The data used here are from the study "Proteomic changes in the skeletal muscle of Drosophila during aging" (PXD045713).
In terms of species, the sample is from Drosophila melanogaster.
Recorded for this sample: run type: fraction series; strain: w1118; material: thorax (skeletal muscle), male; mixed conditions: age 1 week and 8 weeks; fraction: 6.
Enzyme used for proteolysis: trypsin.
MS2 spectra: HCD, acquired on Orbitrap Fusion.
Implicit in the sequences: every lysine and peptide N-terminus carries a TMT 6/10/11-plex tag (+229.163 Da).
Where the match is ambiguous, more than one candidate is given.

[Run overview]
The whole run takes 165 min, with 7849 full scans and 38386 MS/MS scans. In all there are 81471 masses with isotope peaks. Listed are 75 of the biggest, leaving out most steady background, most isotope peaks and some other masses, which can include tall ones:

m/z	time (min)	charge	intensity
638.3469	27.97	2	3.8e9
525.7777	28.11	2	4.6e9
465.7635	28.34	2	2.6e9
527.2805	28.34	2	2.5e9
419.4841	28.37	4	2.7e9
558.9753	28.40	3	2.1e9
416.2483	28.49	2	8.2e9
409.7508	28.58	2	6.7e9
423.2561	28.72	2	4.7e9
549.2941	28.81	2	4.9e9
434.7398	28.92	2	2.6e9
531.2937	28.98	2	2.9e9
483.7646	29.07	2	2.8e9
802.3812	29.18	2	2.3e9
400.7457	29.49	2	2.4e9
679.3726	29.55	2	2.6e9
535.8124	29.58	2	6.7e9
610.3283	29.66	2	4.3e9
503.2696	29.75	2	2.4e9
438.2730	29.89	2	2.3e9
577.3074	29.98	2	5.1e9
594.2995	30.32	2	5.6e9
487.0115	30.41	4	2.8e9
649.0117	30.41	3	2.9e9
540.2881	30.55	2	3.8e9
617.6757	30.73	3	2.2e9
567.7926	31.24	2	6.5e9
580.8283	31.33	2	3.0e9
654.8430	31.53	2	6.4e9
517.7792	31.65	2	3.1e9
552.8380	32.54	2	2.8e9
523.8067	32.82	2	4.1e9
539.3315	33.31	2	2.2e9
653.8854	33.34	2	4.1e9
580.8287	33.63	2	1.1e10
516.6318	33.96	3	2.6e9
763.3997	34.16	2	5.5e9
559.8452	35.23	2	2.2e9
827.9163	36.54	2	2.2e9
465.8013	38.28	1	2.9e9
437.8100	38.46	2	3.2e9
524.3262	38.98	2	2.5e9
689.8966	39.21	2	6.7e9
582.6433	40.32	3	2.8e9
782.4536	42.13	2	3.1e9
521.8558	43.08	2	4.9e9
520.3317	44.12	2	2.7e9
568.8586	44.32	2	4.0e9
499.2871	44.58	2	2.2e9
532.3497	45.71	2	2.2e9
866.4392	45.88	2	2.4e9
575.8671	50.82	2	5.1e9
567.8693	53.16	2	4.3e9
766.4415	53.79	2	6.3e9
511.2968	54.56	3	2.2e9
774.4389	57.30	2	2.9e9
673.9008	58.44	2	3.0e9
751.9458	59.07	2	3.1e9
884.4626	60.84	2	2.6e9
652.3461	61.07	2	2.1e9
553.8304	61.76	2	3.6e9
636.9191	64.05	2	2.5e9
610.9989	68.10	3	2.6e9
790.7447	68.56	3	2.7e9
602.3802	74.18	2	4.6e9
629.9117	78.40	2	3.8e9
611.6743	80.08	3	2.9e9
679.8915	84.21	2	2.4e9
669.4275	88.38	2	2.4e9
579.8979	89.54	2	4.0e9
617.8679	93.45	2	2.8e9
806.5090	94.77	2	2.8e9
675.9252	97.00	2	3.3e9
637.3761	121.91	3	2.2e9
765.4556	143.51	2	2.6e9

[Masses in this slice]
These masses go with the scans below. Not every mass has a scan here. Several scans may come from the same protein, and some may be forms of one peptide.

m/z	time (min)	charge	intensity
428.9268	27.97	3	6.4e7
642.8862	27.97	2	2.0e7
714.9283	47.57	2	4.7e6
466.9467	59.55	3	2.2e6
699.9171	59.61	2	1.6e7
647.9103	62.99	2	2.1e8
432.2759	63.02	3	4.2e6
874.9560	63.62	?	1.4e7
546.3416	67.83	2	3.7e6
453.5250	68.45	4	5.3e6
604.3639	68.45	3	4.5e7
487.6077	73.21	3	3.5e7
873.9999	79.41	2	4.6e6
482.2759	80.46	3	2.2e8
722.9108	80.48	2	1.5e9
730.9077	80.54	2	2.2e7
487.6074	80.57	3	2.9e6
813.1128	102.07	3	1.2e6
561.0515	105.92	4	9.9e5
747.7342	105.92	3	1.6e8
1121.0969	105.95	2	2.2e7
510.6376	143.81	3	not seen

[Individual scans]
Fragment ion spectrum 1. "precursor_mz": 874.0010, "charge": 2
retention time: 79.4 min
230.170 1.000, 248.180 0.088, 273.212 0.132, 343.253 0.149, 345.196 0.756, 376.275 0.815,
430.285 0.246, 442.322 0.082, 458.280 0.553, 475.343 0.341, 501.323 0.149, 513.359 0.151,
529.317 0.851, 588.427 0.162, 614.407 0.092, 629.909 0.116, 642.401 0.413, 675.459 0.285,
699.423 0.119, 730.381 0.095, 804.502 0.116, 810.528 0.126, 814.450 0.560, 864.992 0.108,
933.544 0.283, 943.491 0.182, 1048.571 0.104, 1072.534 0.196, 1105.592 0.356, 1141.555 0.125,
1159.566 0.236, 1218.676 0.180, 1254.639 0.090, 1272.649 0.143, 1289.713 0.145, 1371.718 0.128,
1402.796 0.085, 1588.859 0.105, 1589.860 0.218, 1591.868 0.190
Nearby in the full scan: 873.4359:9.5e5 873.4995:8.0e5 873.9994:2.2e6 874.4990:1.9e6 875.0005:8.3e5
Ions assigned:
  376.275 y1 +K
  475.343 y2 +V
  588.427 y3 +L
  675.459 y4 +S
  804.502 y5 +E
  933.544 y6 +E
  1048.571 y7 +D
  1105.592 y8 +G
  1218.676 y9 +L
  1289.713 y10 +A
  1402.796 y11 +L
  345.196 b1 +D
  458.280 b2 +L
  529.317 b3 +A
  642.401 b4 +L
  699.423 b5 +G
  814.450 b6 +D
  943.491 b7 +E
  1072.534 b8 +E
  1159.566 b9 +S
  1272.649 b10 +L
  1371.718 b11 +V
  1141.555 b9-H2O
  1254.639 b10-H2O
  430.285 a2
  501.323 a3
  614.407 a4
  864.992 precursor-H2O²⁺
  230.170 cleaved tag
Putative peptide: DLALGDEESLVK
Posterior probability: 0.99
Protein: Endoribonuclease Dcr-2 (Dcr-2, A1ZAW0)

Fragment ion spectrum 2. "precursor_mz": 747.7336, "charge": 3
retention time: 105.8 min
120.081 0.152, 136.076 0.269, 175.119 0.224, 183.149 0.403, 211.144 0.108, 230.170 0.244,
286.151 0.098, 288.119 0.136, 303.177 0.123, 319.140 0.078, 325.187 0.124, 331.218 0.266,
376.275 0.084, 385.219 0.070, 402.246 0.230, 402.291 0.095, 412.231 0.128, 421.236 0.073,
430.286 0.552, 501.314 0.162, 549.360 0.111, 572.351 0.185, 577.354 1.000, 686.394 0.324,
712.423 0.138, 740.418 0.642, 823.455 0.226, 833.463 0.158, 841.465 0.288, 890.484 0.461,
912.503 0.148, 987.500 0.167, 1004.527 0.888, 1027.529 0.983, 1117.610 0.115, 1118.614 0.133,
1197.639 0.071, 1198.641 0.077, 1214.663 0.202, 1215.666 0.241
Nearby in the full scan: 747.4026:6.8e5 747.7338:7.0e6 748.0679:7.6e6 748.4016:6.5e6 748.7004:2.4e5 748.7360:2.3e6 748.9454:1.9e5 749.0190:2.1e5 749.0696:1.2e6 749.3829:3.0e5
Ions assigned:
  175.119 y1 +R
  303.177 y2 +Q
  402.246 y3 +V
  501.314 y4 +V
  572.351 y5 +A
  686.394 y6 +N
  833.463 y7 +F
  890.484 y8 +G
  1004.527 y9 +N
  1117.610 y10 +I
  1214.663 y11 +P
  331.218 b1 +T
  430.286 b2 +V
  577.354 b3 +F
  740.418 b4 +Y
  841.465 b5 +T
  912.503 b6 +A
  1027.529 b7 +D
  286.151 y2-NH3
  385.219 y3-NH3
  987.500 y9-NH3
  1197.639 y11-NH3
  823.455 b5-H2O
  402.291 a2
  549.360 a3
  712.423 a4
  183.149 int. PI-CO
  211.144 int. PI
  288.119 int. TAD
  319.140 int. NGF
  325.187 int. PIN
  120.081 F immonium
  136.076 Y immonium
  230.170 cleaved tag
  1118.614 y10 13C
  1198.641 y11-NH3 13C
  1215.666 y11 13C
Putative peptide: TVFYTADPINGFNAVVQR
Posterior probability: 0.99
Protein: IP04416p (CG15007, Q4V4U0)

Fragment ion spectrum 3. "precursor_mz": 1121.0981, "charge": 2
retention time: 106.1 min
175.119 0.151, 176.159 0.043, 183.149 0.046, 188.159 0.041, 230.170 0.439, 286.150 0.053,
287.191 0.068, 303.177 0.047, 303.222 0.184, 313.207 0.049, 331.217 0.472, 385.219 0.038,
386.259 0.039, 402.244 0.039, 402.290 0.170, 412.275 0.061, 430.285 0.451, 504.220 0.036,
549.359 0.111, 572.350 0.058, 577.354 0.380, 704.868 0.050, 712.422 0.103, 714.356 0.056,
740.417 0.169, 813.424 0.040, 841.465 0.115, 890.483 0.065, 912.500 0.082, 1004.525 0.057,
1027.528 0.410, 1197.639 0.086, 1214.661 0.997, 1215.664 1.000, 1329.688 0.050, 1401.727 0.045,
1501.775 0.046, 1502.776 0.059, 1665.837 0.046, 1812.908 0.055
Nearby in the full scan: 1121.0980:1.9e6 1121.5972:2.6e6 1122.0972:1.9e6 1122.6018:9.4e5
Same neutral mass as scan 2, in a different charge state and at about the same time. The peaks in common include that scan's b7, y1, y2, y3, y5, y8, y9 and y11.
Ions assigned:
  175.119 y1 +R
  303.177 y2 +Q
  402.244 y3 +V
  572.350 y5 +AV
  890.483 y8 +GFN
  1004.525 y9 +N
  1214.661 y11 +PI
  1329.688 y12 +D
  1501.775 y14 +TA
  331.217 b1 +T
  430.285 b2 +V
  577.354 b3 +F
  740.417 b4 +Y
  841.465 b5 +T
  912.500 b6 +A
  1027.528 b7 +D
  286.150 y2-NH3
  385.219 y3-NH3
  1197.639 y11-NH3
  412.275 b2-H2O
  303.222 a1
  402.290 a2
  549.359 a3
  712.422 a4
  230.170 cleaved tag
  1215.664 y11 13C
  1502.776 y14 13C
Putative peptide: TVFYTADPINGFNAVVQR
Posterior probability: 0.99
Protein: IP04416p (CG15007, Q4V4U0)

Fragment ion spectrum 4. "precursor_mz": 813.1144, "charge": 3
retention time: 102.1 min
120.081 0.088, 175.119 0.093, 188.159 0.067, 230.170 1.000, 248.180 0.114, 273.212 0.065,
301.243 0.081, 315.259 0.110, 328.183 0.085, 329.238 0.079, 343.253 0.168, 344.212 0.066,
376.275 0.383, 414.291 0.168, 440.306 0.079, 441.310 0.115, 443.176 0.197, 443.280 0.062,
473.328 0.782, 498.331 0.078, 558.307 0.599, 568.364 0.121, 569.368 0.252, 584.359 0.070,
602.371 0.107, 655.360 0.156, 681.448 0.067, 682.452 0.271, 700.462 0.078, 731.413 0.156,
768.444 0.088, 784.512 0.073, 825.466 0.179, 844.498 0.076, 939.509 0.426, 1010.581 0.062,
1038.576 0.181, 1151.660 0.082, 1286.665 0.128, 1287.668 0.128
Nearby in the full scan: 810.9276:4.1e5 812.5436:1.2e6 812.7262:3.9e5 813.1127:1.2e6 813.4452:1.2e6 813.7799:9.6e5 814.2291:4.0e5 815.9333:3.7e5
Ions assigned:
  376.275 y1 +K
  473.328 y2 +P
  602.371 y3 +E
  731.413 y4 +E
  844.498 y5 +I
  1286.665 y9
  344.212 b1 +N
  443.280 b2 +V
  558.307 b3 +D
  655.360 b4 +P
  768.444 b5 +L
  825.466 b6 +G
  939.509 b7 +N
  1038.576 b8 +V
  1151.660 b9 +I
  584.359 y3-H2O
  1010.581 a8
  443.176 int. PTED
  230.170 cleaved tag
  1287.668 y9 13C
Putative peptide: NVDPLGNVIPTEDIEEPK
Posterior probability: 0.99
Protein: Endoribonuclease Dcr-2 (Dcr-2, A1ZAW0)

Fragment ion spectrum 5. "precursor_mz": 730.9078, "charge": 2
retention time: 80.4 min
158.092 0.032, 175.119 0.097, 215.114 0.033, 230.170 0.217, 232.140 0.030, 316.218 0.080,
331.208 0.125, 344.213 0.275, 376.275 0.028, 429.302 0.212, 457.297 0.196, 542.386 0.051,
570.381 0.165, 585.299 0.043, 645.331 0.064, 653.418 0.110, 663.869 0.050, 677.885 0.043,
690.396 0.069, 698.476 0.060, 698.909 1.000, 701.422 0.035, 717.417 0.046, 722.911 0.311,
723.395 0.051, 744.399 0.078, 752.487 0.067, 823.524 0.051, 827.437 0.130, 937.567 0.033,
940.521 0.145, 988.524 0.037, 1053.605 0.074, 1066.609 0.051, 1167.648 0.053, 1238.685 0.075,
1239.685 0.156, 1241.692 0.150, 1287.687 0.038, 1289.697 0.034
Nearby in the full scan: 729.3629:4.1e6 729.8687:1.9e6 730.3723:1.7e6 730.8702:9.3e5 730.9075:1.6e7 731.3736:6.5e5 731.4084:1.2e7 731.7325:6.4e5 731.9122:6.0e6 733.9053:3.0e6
Ions assigned:
  175.119 y1 +R
  232.140 y2 +G
  331.208 y3 +V
  645.331 y6 +ANE
  744.399 y7 +V
  344.213 b1 +N
  457.297 b2 +I
  570.381 b3 +L
  717.417 b4 +M[Oxidation]
  158.092 y1-NH3
  215.114 y2-NH3
  827.437 y8-CH4SO
  940.521 y9-CH4SO
  1053.605 y10-CH4SO
  653.418 b4-CH4SO
  752.487 b5-CH4SO
  823.524 b6-CH4SO
  937.567 b7-CH4SO
  1066.609 b8-CH4SO
  316.218 a1
  429.302 a2
  542.386 a3
  698.909 precursor-CH4SO²⁺
  230.170 cleaved tag
Putative peptide: NILM[Oxidation]VANEVGR
Posterior probability: 0.99
Protein: ATP synthase subunit gamma, mitochondrial (ATPsyngamma, O01666)

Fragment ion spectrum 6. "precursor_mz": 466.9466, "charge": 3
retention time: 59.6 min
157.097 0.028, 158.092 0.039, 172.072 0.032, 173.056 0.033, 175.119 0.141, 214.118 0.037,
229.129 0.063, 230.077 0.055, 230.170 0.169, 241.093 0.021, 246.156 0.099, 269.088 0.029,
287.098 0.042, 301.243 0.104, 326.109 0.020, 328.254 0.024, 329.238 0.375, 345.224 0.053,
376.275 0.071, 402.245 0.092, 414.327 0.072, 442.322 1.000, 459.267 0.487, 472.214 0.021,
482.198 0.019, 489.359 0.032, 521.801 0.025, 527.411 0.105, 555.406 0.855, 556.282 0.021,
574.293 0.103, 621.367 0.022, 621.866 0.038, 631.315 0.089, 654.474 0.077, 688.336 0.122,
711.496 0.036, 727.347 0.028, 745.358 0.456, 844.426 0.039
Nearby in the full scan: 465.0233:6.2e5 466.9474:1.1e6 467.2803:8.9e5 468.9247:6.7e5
Ions assigned:
  175.119 y1 +R
  246.156 y2 +A
  345.224 y3 +V
  402.245 y4 +G
  459.267 y5 +G
  574.293 y6 +D
  631.315 y7 +G
  688.336 y8 +G
  745.358 y9 +G
  844.426 y10 +V
  329.238 b1 +V
  442.322 b2 +L
  555.406 b3 +I
  654.474 b4 +V
  711.496 b5 +G
  158.092 y1-NH3
  229.129 y2-NH3
  556.282 y6-H2O
  727.347 y9-H2O
  301.243 a1
  414.327 a2
  527.411 a3
  157.097 int. VG
  172.072 int. GGG
  173.056 int. GD
  214.118 int. VGG
  230.077 int. GGD
  287.098 int. GGGD
  230.170 cleaved tag
Putative peptide: VLIVGGGDGGVAR
Posterior probability: 0.99
Protein: RE01362p (SpdS, Q86P04)

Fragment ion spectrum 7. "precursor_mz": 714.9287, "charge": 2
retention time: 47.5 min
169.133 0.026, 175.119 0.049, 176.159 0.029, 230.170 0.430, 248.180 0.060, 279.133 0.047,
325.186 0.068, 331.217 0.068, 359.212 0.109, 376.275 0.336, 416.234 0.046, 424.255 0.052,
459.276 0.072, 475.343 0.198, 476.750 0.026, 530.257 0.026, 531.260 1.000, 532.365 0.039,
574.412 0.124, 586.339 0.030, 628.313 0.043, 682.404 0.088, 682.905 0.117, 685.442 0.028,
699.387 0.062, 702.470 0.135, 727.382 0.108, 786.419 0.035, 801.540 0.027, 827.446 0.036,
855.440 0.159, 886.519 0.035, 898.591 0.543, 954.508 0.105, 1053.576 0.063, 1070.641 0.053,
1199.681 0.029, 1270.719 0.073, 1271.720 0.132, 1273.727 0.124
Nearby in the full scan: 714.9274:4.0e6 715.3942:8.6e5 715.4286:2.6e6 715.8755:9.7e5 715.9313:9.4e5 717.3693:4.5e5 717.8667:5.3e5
Ions assigned:
  376.275 y1 +K
  475.343 y2 +V
  574.412 y3 +V
  702.470 y4 +Q
  801.540 y5 +V
  898.591 y6 +P
  1070.641 y8 +GD
  359.212 b1 +E
  416.234 b2 +G
  531.260 b3 +D
  628.313 b4 +P
  727.382 b5 +V
  855.440 b6 +Q
  954.508 b7 +V
  1053.576 b8 +V
  685.442 y4-NH3
  331.217 a1
  699.387 a5
  827.446 a6
  325.186 int. PVQ
  424.255 int. PVQV
  230.170 cleaved tag
Putative peptide: EGDPVQVVK
Posterior probability: 0.99
Protein: Glutamate-gated chloride channel (GluClalpha, Q94900)

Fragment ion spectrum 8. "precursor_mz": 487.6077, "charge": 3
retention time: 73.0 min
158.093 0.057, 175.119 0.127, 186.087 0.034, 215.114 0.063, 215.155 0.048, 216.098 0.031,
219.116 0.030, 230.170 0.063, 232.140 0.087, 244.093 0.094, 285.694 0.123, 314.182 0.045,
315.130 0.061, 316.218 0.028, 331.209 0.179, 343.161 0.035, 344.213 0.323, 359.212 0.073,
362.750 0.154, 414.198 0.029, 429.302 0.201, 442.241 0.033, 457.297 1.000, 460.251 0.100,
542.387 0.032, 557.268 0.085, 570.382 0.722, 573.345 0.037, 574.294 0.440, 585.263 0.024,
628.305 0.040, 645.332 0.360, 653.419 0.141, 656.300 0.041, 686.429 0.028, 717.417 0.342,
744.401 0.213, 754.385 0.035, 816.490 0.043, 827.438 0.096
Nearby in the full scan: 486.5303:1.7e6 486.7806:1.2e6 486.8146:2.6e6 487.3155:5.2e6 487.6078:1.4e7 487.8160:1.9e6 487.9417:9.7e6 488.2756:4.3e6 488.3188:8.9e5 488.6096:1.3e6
The same neutral mass as scan 5, in a different charge state, but 7 min earlier. Shared peaks include that scan's b2, b3, b4, y1, y2, y3, y6 and y7.
Ions assigned:
  175.119 y1 +R
  232.140 y2 +G
  331.209 y3 +V
  460.251 y4 +E
  574.294 y5 +N
  645.332 y6 +A
  744.401 y7 +V
  344.213 b1 +N
  457.297 b2 +I
  570.382 b3 +L
  717.417 b4 +M[Oxidation]
  816.490 b5 +V
  158.093 y1-NH3
  215.114 y2-NH3
  314.182 y3-NH3
  442.241 y4-H2O
  557.268 y5-NH3
  628.305 y6-NH3
  827.438 y8-CH4SO
  653.419 b4-CH4SO
  316.218 a1
  429.302 a2
  542.387 a3
  186.087 int. AN
  216.098 int. NE-CO
  244.093 int. NE
  315.130 int. ANE
  343.161 int. NEV
  414.198 int. VANE
  230.170 cleaved tag
Putative peptide: NILM[Oxidation]VANEVGR
Posterior probability: 0.99
Protein: ATP synthase subunit gamma, mitochondrial (ATPsyngamma, O01666)

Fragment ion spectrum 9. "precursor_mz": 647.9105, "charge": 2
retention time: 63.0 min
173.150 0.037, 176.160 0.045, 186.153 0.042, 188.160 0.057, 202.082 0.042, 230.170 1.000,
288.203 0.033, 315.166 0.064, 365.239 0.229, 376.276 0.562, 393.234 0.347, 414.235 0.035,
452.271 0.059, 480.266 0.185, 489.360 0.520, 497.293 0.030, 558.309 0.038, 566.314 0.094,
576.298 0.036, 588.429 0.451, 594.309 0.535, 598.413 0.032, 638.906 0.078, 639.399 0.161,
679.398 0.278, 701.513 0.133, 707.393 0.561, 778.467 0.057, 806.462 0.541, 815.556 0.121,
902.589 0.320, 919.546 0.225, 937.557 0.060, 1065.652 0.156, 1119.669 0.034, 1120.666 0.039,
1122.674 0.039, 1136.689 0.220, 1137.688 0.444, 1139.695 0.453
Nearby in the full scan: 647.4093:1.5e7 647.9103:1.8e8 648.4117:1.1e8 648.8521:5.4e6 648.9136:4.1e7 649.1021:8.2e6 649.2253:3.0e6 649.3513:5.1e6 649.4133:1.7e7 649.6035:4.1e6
Ions assigned:
  376.276 y1 +K
  489.360 y2 +L
  588.429 y3 +V
  701.513 y4 +I
  815.556 y5 +N
  902.589 y6 +S
  393.234 b1 +Y
  480.266 b2 +S
  594.309 b3 +N
  707.393 b4 +I
  806.462 b5 +V
  919.546 b6 +L
  576.298 b3-H2O
  365.239 a1
  452.271 a2
  566.314 a3
  679.398 a4
  778.467 a5
  638.906 precursor-H2O²⁺
  639.399 precursor-NH3²⁺
  202.082 int. SN
  315.166 int. SNI
  414.235 int. SNIV
  230.170 cleaved tag
Putative peptide: YSNIVLK
Posterior probability: 0.99
Protein: Small ribosomal subunit protein uS13 (RpS18, P41094)

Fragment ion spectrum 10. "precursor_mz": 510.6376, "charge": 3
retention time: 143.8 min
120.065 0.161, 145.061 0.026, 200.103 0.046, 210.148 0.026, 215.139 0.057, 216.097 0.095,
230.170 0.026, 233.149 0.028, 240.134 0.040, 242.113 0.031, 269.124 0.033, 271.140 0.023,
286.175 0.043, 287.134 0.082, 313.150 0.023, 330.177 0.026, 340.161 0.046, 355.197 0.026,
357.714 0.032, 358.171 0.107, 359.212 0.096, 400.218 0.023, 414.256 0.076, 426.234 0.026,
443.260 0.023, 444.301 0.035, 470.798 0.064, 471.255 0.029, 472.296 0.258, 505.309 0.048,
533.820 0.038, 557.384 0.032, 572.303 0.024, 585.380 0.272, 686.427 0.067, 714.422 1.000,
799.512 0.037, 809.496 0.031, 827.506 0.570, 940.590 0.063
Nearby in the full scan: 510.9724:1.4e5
Ions assigned:
  120.065 y1 +T
  233.149 y2 +L
  359.212 b1 +E
  472.296 b2 +L
  585.380 b3 +I
  714.422 b4 +E
  827.506 b5 +I
  940.590 b6 +I
  215.139 y2-H2O
  286.175 y3-H2O
  572.303 y7-H2O
  809.496 b5-H2O
  444.301 a2
  557.384 a3
  686.427 a4
  799.512 a5
  145.061 int. SG
  200.103 int. GAA
  216.097 int. SGA
  271.140 int. GAAA
  287.134 int. SGAA
  230.170 cleaved tag
Putative peptide: ELIEIISGAAALT
Posterior probability: 0.99
Protein: ATP synthase subunit gamma, mitochondrial (ATPsyngamma, O01666)

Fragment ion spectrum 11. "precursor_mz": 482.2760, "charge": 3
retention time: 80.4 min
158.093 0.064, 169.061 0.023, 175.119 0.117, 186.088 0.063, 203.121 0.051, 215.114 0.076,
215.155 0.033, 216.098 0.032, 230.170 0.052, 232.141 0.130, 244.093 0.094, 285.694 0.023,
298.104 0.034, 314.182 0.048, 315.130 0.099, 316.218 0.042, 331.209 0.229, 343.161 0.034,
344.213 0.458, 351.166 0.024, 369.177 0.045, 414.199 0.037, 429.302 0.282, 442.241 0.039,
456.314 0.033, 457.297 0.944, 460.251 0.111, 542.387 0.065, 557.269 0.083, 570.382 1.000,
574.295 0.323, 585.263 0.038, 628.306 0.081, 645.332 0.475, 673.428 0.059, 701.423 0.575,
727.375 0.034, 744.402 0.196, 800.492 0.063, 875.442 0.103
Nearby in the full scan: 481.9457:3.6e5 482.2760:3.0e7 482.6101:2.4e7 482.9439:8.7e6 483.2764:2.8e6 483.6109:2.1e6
Compared with scan 5, the neutral mass is about 15.99 Da lighter. Shared peaks include that scan's b1, b2, b3, y1, y2, y3, y6 and y7. Moved by the same mass: that scan's b4 to 701.423.
Ions assigned:
  175.119 y1 +R
  232.141 y2 +G
  331.209 y3 +V
  460.251 y4 +E
  574.295 y5 +N
  645.332 y6 +A
  744.402 y7 +V
  875.442 y8 +M
  344.213 b1 +N
  457.297 b2 +I
  570.382 b3 +L
  701.423 b4 +M
  800.492 b5 +V
  158.093 y1-NH3
  215.114 y2-NH3
  314.182 y3-NH3
  442.241 y4-H2O
  557.269 y5-NH3
  628.306 y6-NH3
  727.375 y7-NH3
  316.218 a1
  429.302 a2
  542.387 a3
  673.428 a4
  186.088 int. AN
  216.098 int. NE-CO
  244.093 int. NE
  315.130 int. ANE
  343.161 int. NEV
  414.199 int. VANE
  230.170 cleaved tag
Putative peptide: NILMVANEVGR
Posterior probability: 0.99
Protein: ATP synthase subunit gamma, mitochondrial (ATPsyngamma, O01666)

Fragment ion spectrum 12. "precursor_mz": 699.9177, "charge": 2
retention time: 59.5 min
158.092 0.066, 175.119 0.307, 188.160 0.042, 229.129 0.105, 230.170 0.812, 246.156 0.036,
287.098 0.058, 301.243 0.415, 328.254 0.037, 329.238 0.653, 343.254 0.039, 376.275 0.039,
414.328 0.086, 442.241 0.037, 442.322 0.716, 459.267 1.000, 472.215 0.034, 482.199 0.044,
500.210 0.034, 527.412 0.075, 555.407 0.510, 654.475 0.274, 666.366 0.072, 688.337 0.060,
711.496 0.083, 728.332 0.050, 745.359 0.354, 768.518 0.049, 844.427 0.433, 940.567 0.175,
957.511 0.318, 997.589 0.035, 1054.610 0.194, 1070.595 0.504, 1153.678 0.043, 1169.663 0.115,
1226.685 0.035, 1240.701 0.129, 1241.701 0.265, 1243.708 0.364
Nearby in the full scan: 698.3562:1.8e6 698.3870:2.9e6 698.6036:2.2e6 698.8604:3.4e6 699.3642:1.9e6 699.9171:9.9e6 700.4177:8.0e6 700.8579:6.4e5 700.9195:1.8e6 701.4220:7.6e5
Same neutral mass as scan 6, in a different charge state and at about the same time. The peaks in common include that scan's b4, b5, y1, y2, y5, y8, y9 and y10.
Ions assigned:
  175.119 y1 +R
  246.156 y2 +A
  459.267 y5 +GGV
  688.337 y8 +GGD
  745.359 y9 +G
  844.427 y10 +V
  957.511 y11 +I
  1070.595 y12 +L
  329.238 b1 +V
  442.322 b2 +L
  555.407 b3 +I
  654.475 b4 +V
  711.496 b5 +G
  768.518 b6 +G
  940.567 b8 +GD
  997.589 b9 +G
  1054.610 b10 +G
  1153.678 b11 +V
  158.092 y1-NH3
  229.129 y2-NH3
  442.241 y5-NH3
  728.332 y9-NH3
  301.243 a1
  414.328 a2
  527.412 a3
  287.098 int. GGGD
  230.170 cleaved tag
Putative peptide: VLIVGGGDGGVAR
Posterior probability: 0.99
Protein: RE01362p (SpdS, Q86P04)

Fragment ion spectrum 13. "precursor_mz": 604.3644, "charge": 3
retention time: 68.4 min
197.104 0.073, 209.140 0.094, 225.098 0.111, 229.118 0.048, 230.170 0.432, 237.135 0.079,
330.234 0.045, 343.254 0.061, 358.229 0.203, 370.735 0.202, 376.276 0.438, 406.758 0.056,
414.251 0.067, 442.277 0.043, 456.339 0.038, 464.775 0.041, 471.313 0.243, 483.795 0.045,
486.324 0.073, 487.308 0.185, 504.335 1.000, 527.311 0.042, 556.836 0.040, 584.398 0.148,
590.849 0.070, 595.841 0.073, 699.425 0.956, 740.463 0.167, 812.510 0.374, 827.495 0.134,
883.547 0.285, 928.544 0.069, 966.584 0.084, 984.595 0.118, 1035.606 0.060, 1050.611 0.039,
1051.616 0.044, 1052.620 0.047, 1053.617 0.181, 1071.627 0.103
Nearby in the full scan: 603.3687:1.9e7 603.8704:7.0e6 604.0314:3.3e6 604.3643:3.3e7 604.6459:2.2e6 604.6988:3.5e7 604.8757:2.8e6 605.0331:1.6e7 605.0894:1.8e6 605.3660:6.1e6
Ions assigned:
  376.276 y1 +K
  504.335 y2 +Q
  740.463 y4 +HV
  370.735 y4²⁺
  827.495 y5 +S
  414.251 y5²⁺
  928.544 y6 +T
  464.775 y6²⁺
  556.836 y8²⁺ +LA
  358.229 b1 +Q
  471.313 b2 +I
  584.398 b3 +L
  699.425 b4 +D
  812.510 b5 +L
  883.547 b6 +A
  984.595 b7 +T
  1071.627 b8 +S
  486.324 y2-H2O
  487.308 y2-NH3
  966.584 b7-H2O
  1053.617 b8-H2O
  595.841 b9-H2O²⁺
  330.234 a1
  197.104 int. SH-CO
  209.140 int. HV-CO
  225.098 int. SH
  229.118 int. LD
  237.135 int. HV
  230.170 cleaved tag
Putative peptide: QILDLATSHVQK
Posterior probability: 0.99
Protein: Protoporphyrinogen oxidase (Ppox, Q9VC52)

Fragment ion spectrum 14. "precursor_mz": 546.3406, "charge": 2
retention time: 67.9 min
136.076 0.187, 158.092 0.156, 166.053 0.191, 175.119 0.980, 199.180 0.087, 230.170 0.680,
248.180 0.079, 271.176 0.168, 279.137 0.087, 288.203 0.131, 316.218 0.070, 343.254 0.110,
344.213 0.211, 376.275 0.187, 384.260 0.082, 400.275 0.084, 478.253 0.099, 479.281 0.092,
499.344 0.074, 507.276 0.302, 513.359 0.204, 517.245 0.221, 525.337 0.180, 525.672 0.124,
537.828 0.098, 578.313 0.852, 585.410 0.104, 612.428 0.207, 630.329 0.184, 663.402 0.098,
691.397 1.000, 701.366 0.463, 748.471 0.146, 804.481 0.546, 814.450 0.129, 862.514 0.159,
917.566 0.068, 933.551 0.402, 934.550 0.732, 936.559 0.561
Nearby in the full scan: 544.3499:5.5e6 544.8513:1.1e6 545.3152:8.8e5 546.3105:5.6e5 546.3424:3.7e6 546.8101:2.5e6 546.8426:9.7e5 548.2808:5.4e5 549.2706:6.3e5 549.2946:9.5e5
Ions assigned:
  175.119 y1 +R
  288.203 y2 +L
  585.410 y5 +AIL
  748.471 y6 +Y
  344.213 b1 +N
  507.276 b2 +Y
  578.313 b3 +A
  691.397 b4 +I
  804.481 b5 +L
  917.566 b6 +L
  158.092 y1-NH3
  271.176 y2-NH3
  384.260 y3-NH3
  316.218 a1
  479.281 a2
  663.402 a4
  537.828 precursor-NH3²⁺
  136.076 Y immonium
  230.170 cleaved tag
Putative peptide: NYAILLR
Posterior probability: 0.99
Protein: Endoribonuclease Dcr-2 (Dcr-2, A1ZAW0)

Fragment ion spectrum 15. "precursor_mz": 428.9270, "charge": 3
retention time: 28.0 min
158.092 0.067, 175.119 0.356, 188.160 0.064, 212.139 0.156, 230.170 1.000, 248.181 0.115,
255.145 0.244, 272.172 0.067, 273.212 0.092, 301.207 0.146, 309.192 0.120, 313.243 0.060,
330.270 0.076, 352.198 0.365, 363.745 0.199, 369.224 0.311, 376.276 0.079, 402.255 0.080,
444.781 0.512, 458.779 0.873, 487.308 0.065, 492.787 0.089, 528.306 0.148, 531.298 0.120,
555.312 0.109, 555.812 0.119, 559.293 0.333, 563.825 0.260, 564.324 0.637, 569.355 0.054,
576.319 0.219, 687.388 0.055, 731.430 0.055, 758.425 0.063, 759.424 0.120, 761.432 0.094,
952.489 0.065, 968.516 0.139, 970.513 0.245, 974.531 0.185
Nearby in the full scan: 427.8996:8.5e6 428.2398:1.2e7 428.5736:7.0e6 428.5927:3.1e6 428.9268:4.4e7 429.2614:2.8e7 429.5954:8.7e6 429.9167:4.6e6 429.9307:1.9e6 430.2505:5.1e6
Ions assigned:
  175.119 y1 +R
  272.172 y2 +P
  369.224 y3 +P
  363.745 y4²⁺ +K
  492.787 y6²⁺ +EE
  301.207 b1 +A
  559.293 b3 +EE
  458.779 b4²⁺ +K
  158.092 y1-NH3
  255.145 y2-NH3
  352.198 y3-NH3
  273.212 a1
  402.255 a2
  531.298 a3
  487.308 int. EK
  230.170 cleaved tag
Putative peptide: AEEKPPR
Posterior probability: 0.99
Protein: Nitrilase and fragile histidine triad fusion protein NitFhit (NitFhit, O76464)

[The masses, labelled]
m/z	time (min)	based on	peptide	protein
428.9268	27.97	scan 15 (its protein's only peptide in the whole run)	AEEKPPR	NitFhit (rests on one peptide)
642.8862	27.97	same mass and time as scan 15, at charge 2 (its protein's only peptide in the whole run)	AEEKPPR	NitFhit (rests on one peptide)
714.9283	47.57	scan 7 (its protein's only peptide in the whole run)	EGDPVQVVK	GluClalpha (rests on one peptide)
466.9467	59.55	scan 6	VLIVGGGDGGVAR	SpdS
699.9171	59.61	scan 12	VLIVGGGDGGVAR	SpdS
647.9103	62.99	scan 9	YSNIVLK	RpS18
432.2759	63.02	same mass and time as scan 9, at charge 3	YSNIVLK	RpS18
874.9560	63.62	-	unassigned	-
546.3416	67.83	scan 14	NYAILLR	Dcr-2
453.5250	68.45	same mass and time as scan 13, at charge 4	QILDLATSHVQK	Ppox
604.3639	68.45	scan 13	QILDLATSHVQK	Ppox
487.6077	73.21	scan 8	NILM[Oxidation]VANEVGR	ATPsyngamma
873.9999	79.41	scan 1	DLALGDEESLVK	Dcr-2
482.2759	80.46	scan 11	NILMVANEVGR	ATPsyngamma
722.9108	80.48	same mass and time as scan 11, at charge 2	NILMVANEVGR	ATPsyngamma
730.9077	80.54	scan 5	NILM[Oxidation]VANEVGR	ATPsyngamma
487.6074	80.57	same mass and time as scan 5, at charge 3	NILM[Oxidation]VANEVGR	ATPsyngamma
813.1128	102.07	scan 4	NVDPLGNVIPTEDIEEPK	Dcr-2
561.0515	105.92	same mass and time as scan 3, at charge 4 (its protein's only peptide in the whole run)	TVFYTADPINGFNAVVQR	IP04416p (Q4V4U0) (rests on one peptide)
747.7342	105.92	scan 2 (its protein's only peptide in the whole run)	TVFYTADPINGFNAVVQR	IP04416p (Q4V4U0) (rests on one peptide)
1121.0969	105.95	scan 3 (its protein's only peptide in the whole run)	TVFYTADPINGFNAVVQR	IP04416p (Q4V4U0) (rests on one peptide)
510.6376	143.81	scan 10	ELIEIISGAAALT	ATPsyngamma

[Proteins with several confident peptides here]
- Scans 1, 4 and 14: 3 peptides of Endoribonuclease Dcr-2 (Dcr-2, A1ZAW0). These scans cover residues 753-759, 1042-1059 and 1309-1320 of its 1722 residues.
- Scans 5, 8, 10 and 11: 2 peptides of ATP synthase subunit gamma, mitochondrial (ATPsyngamma, O01666). These scans cover residues 147-157 and 285-297 of its 297 residues.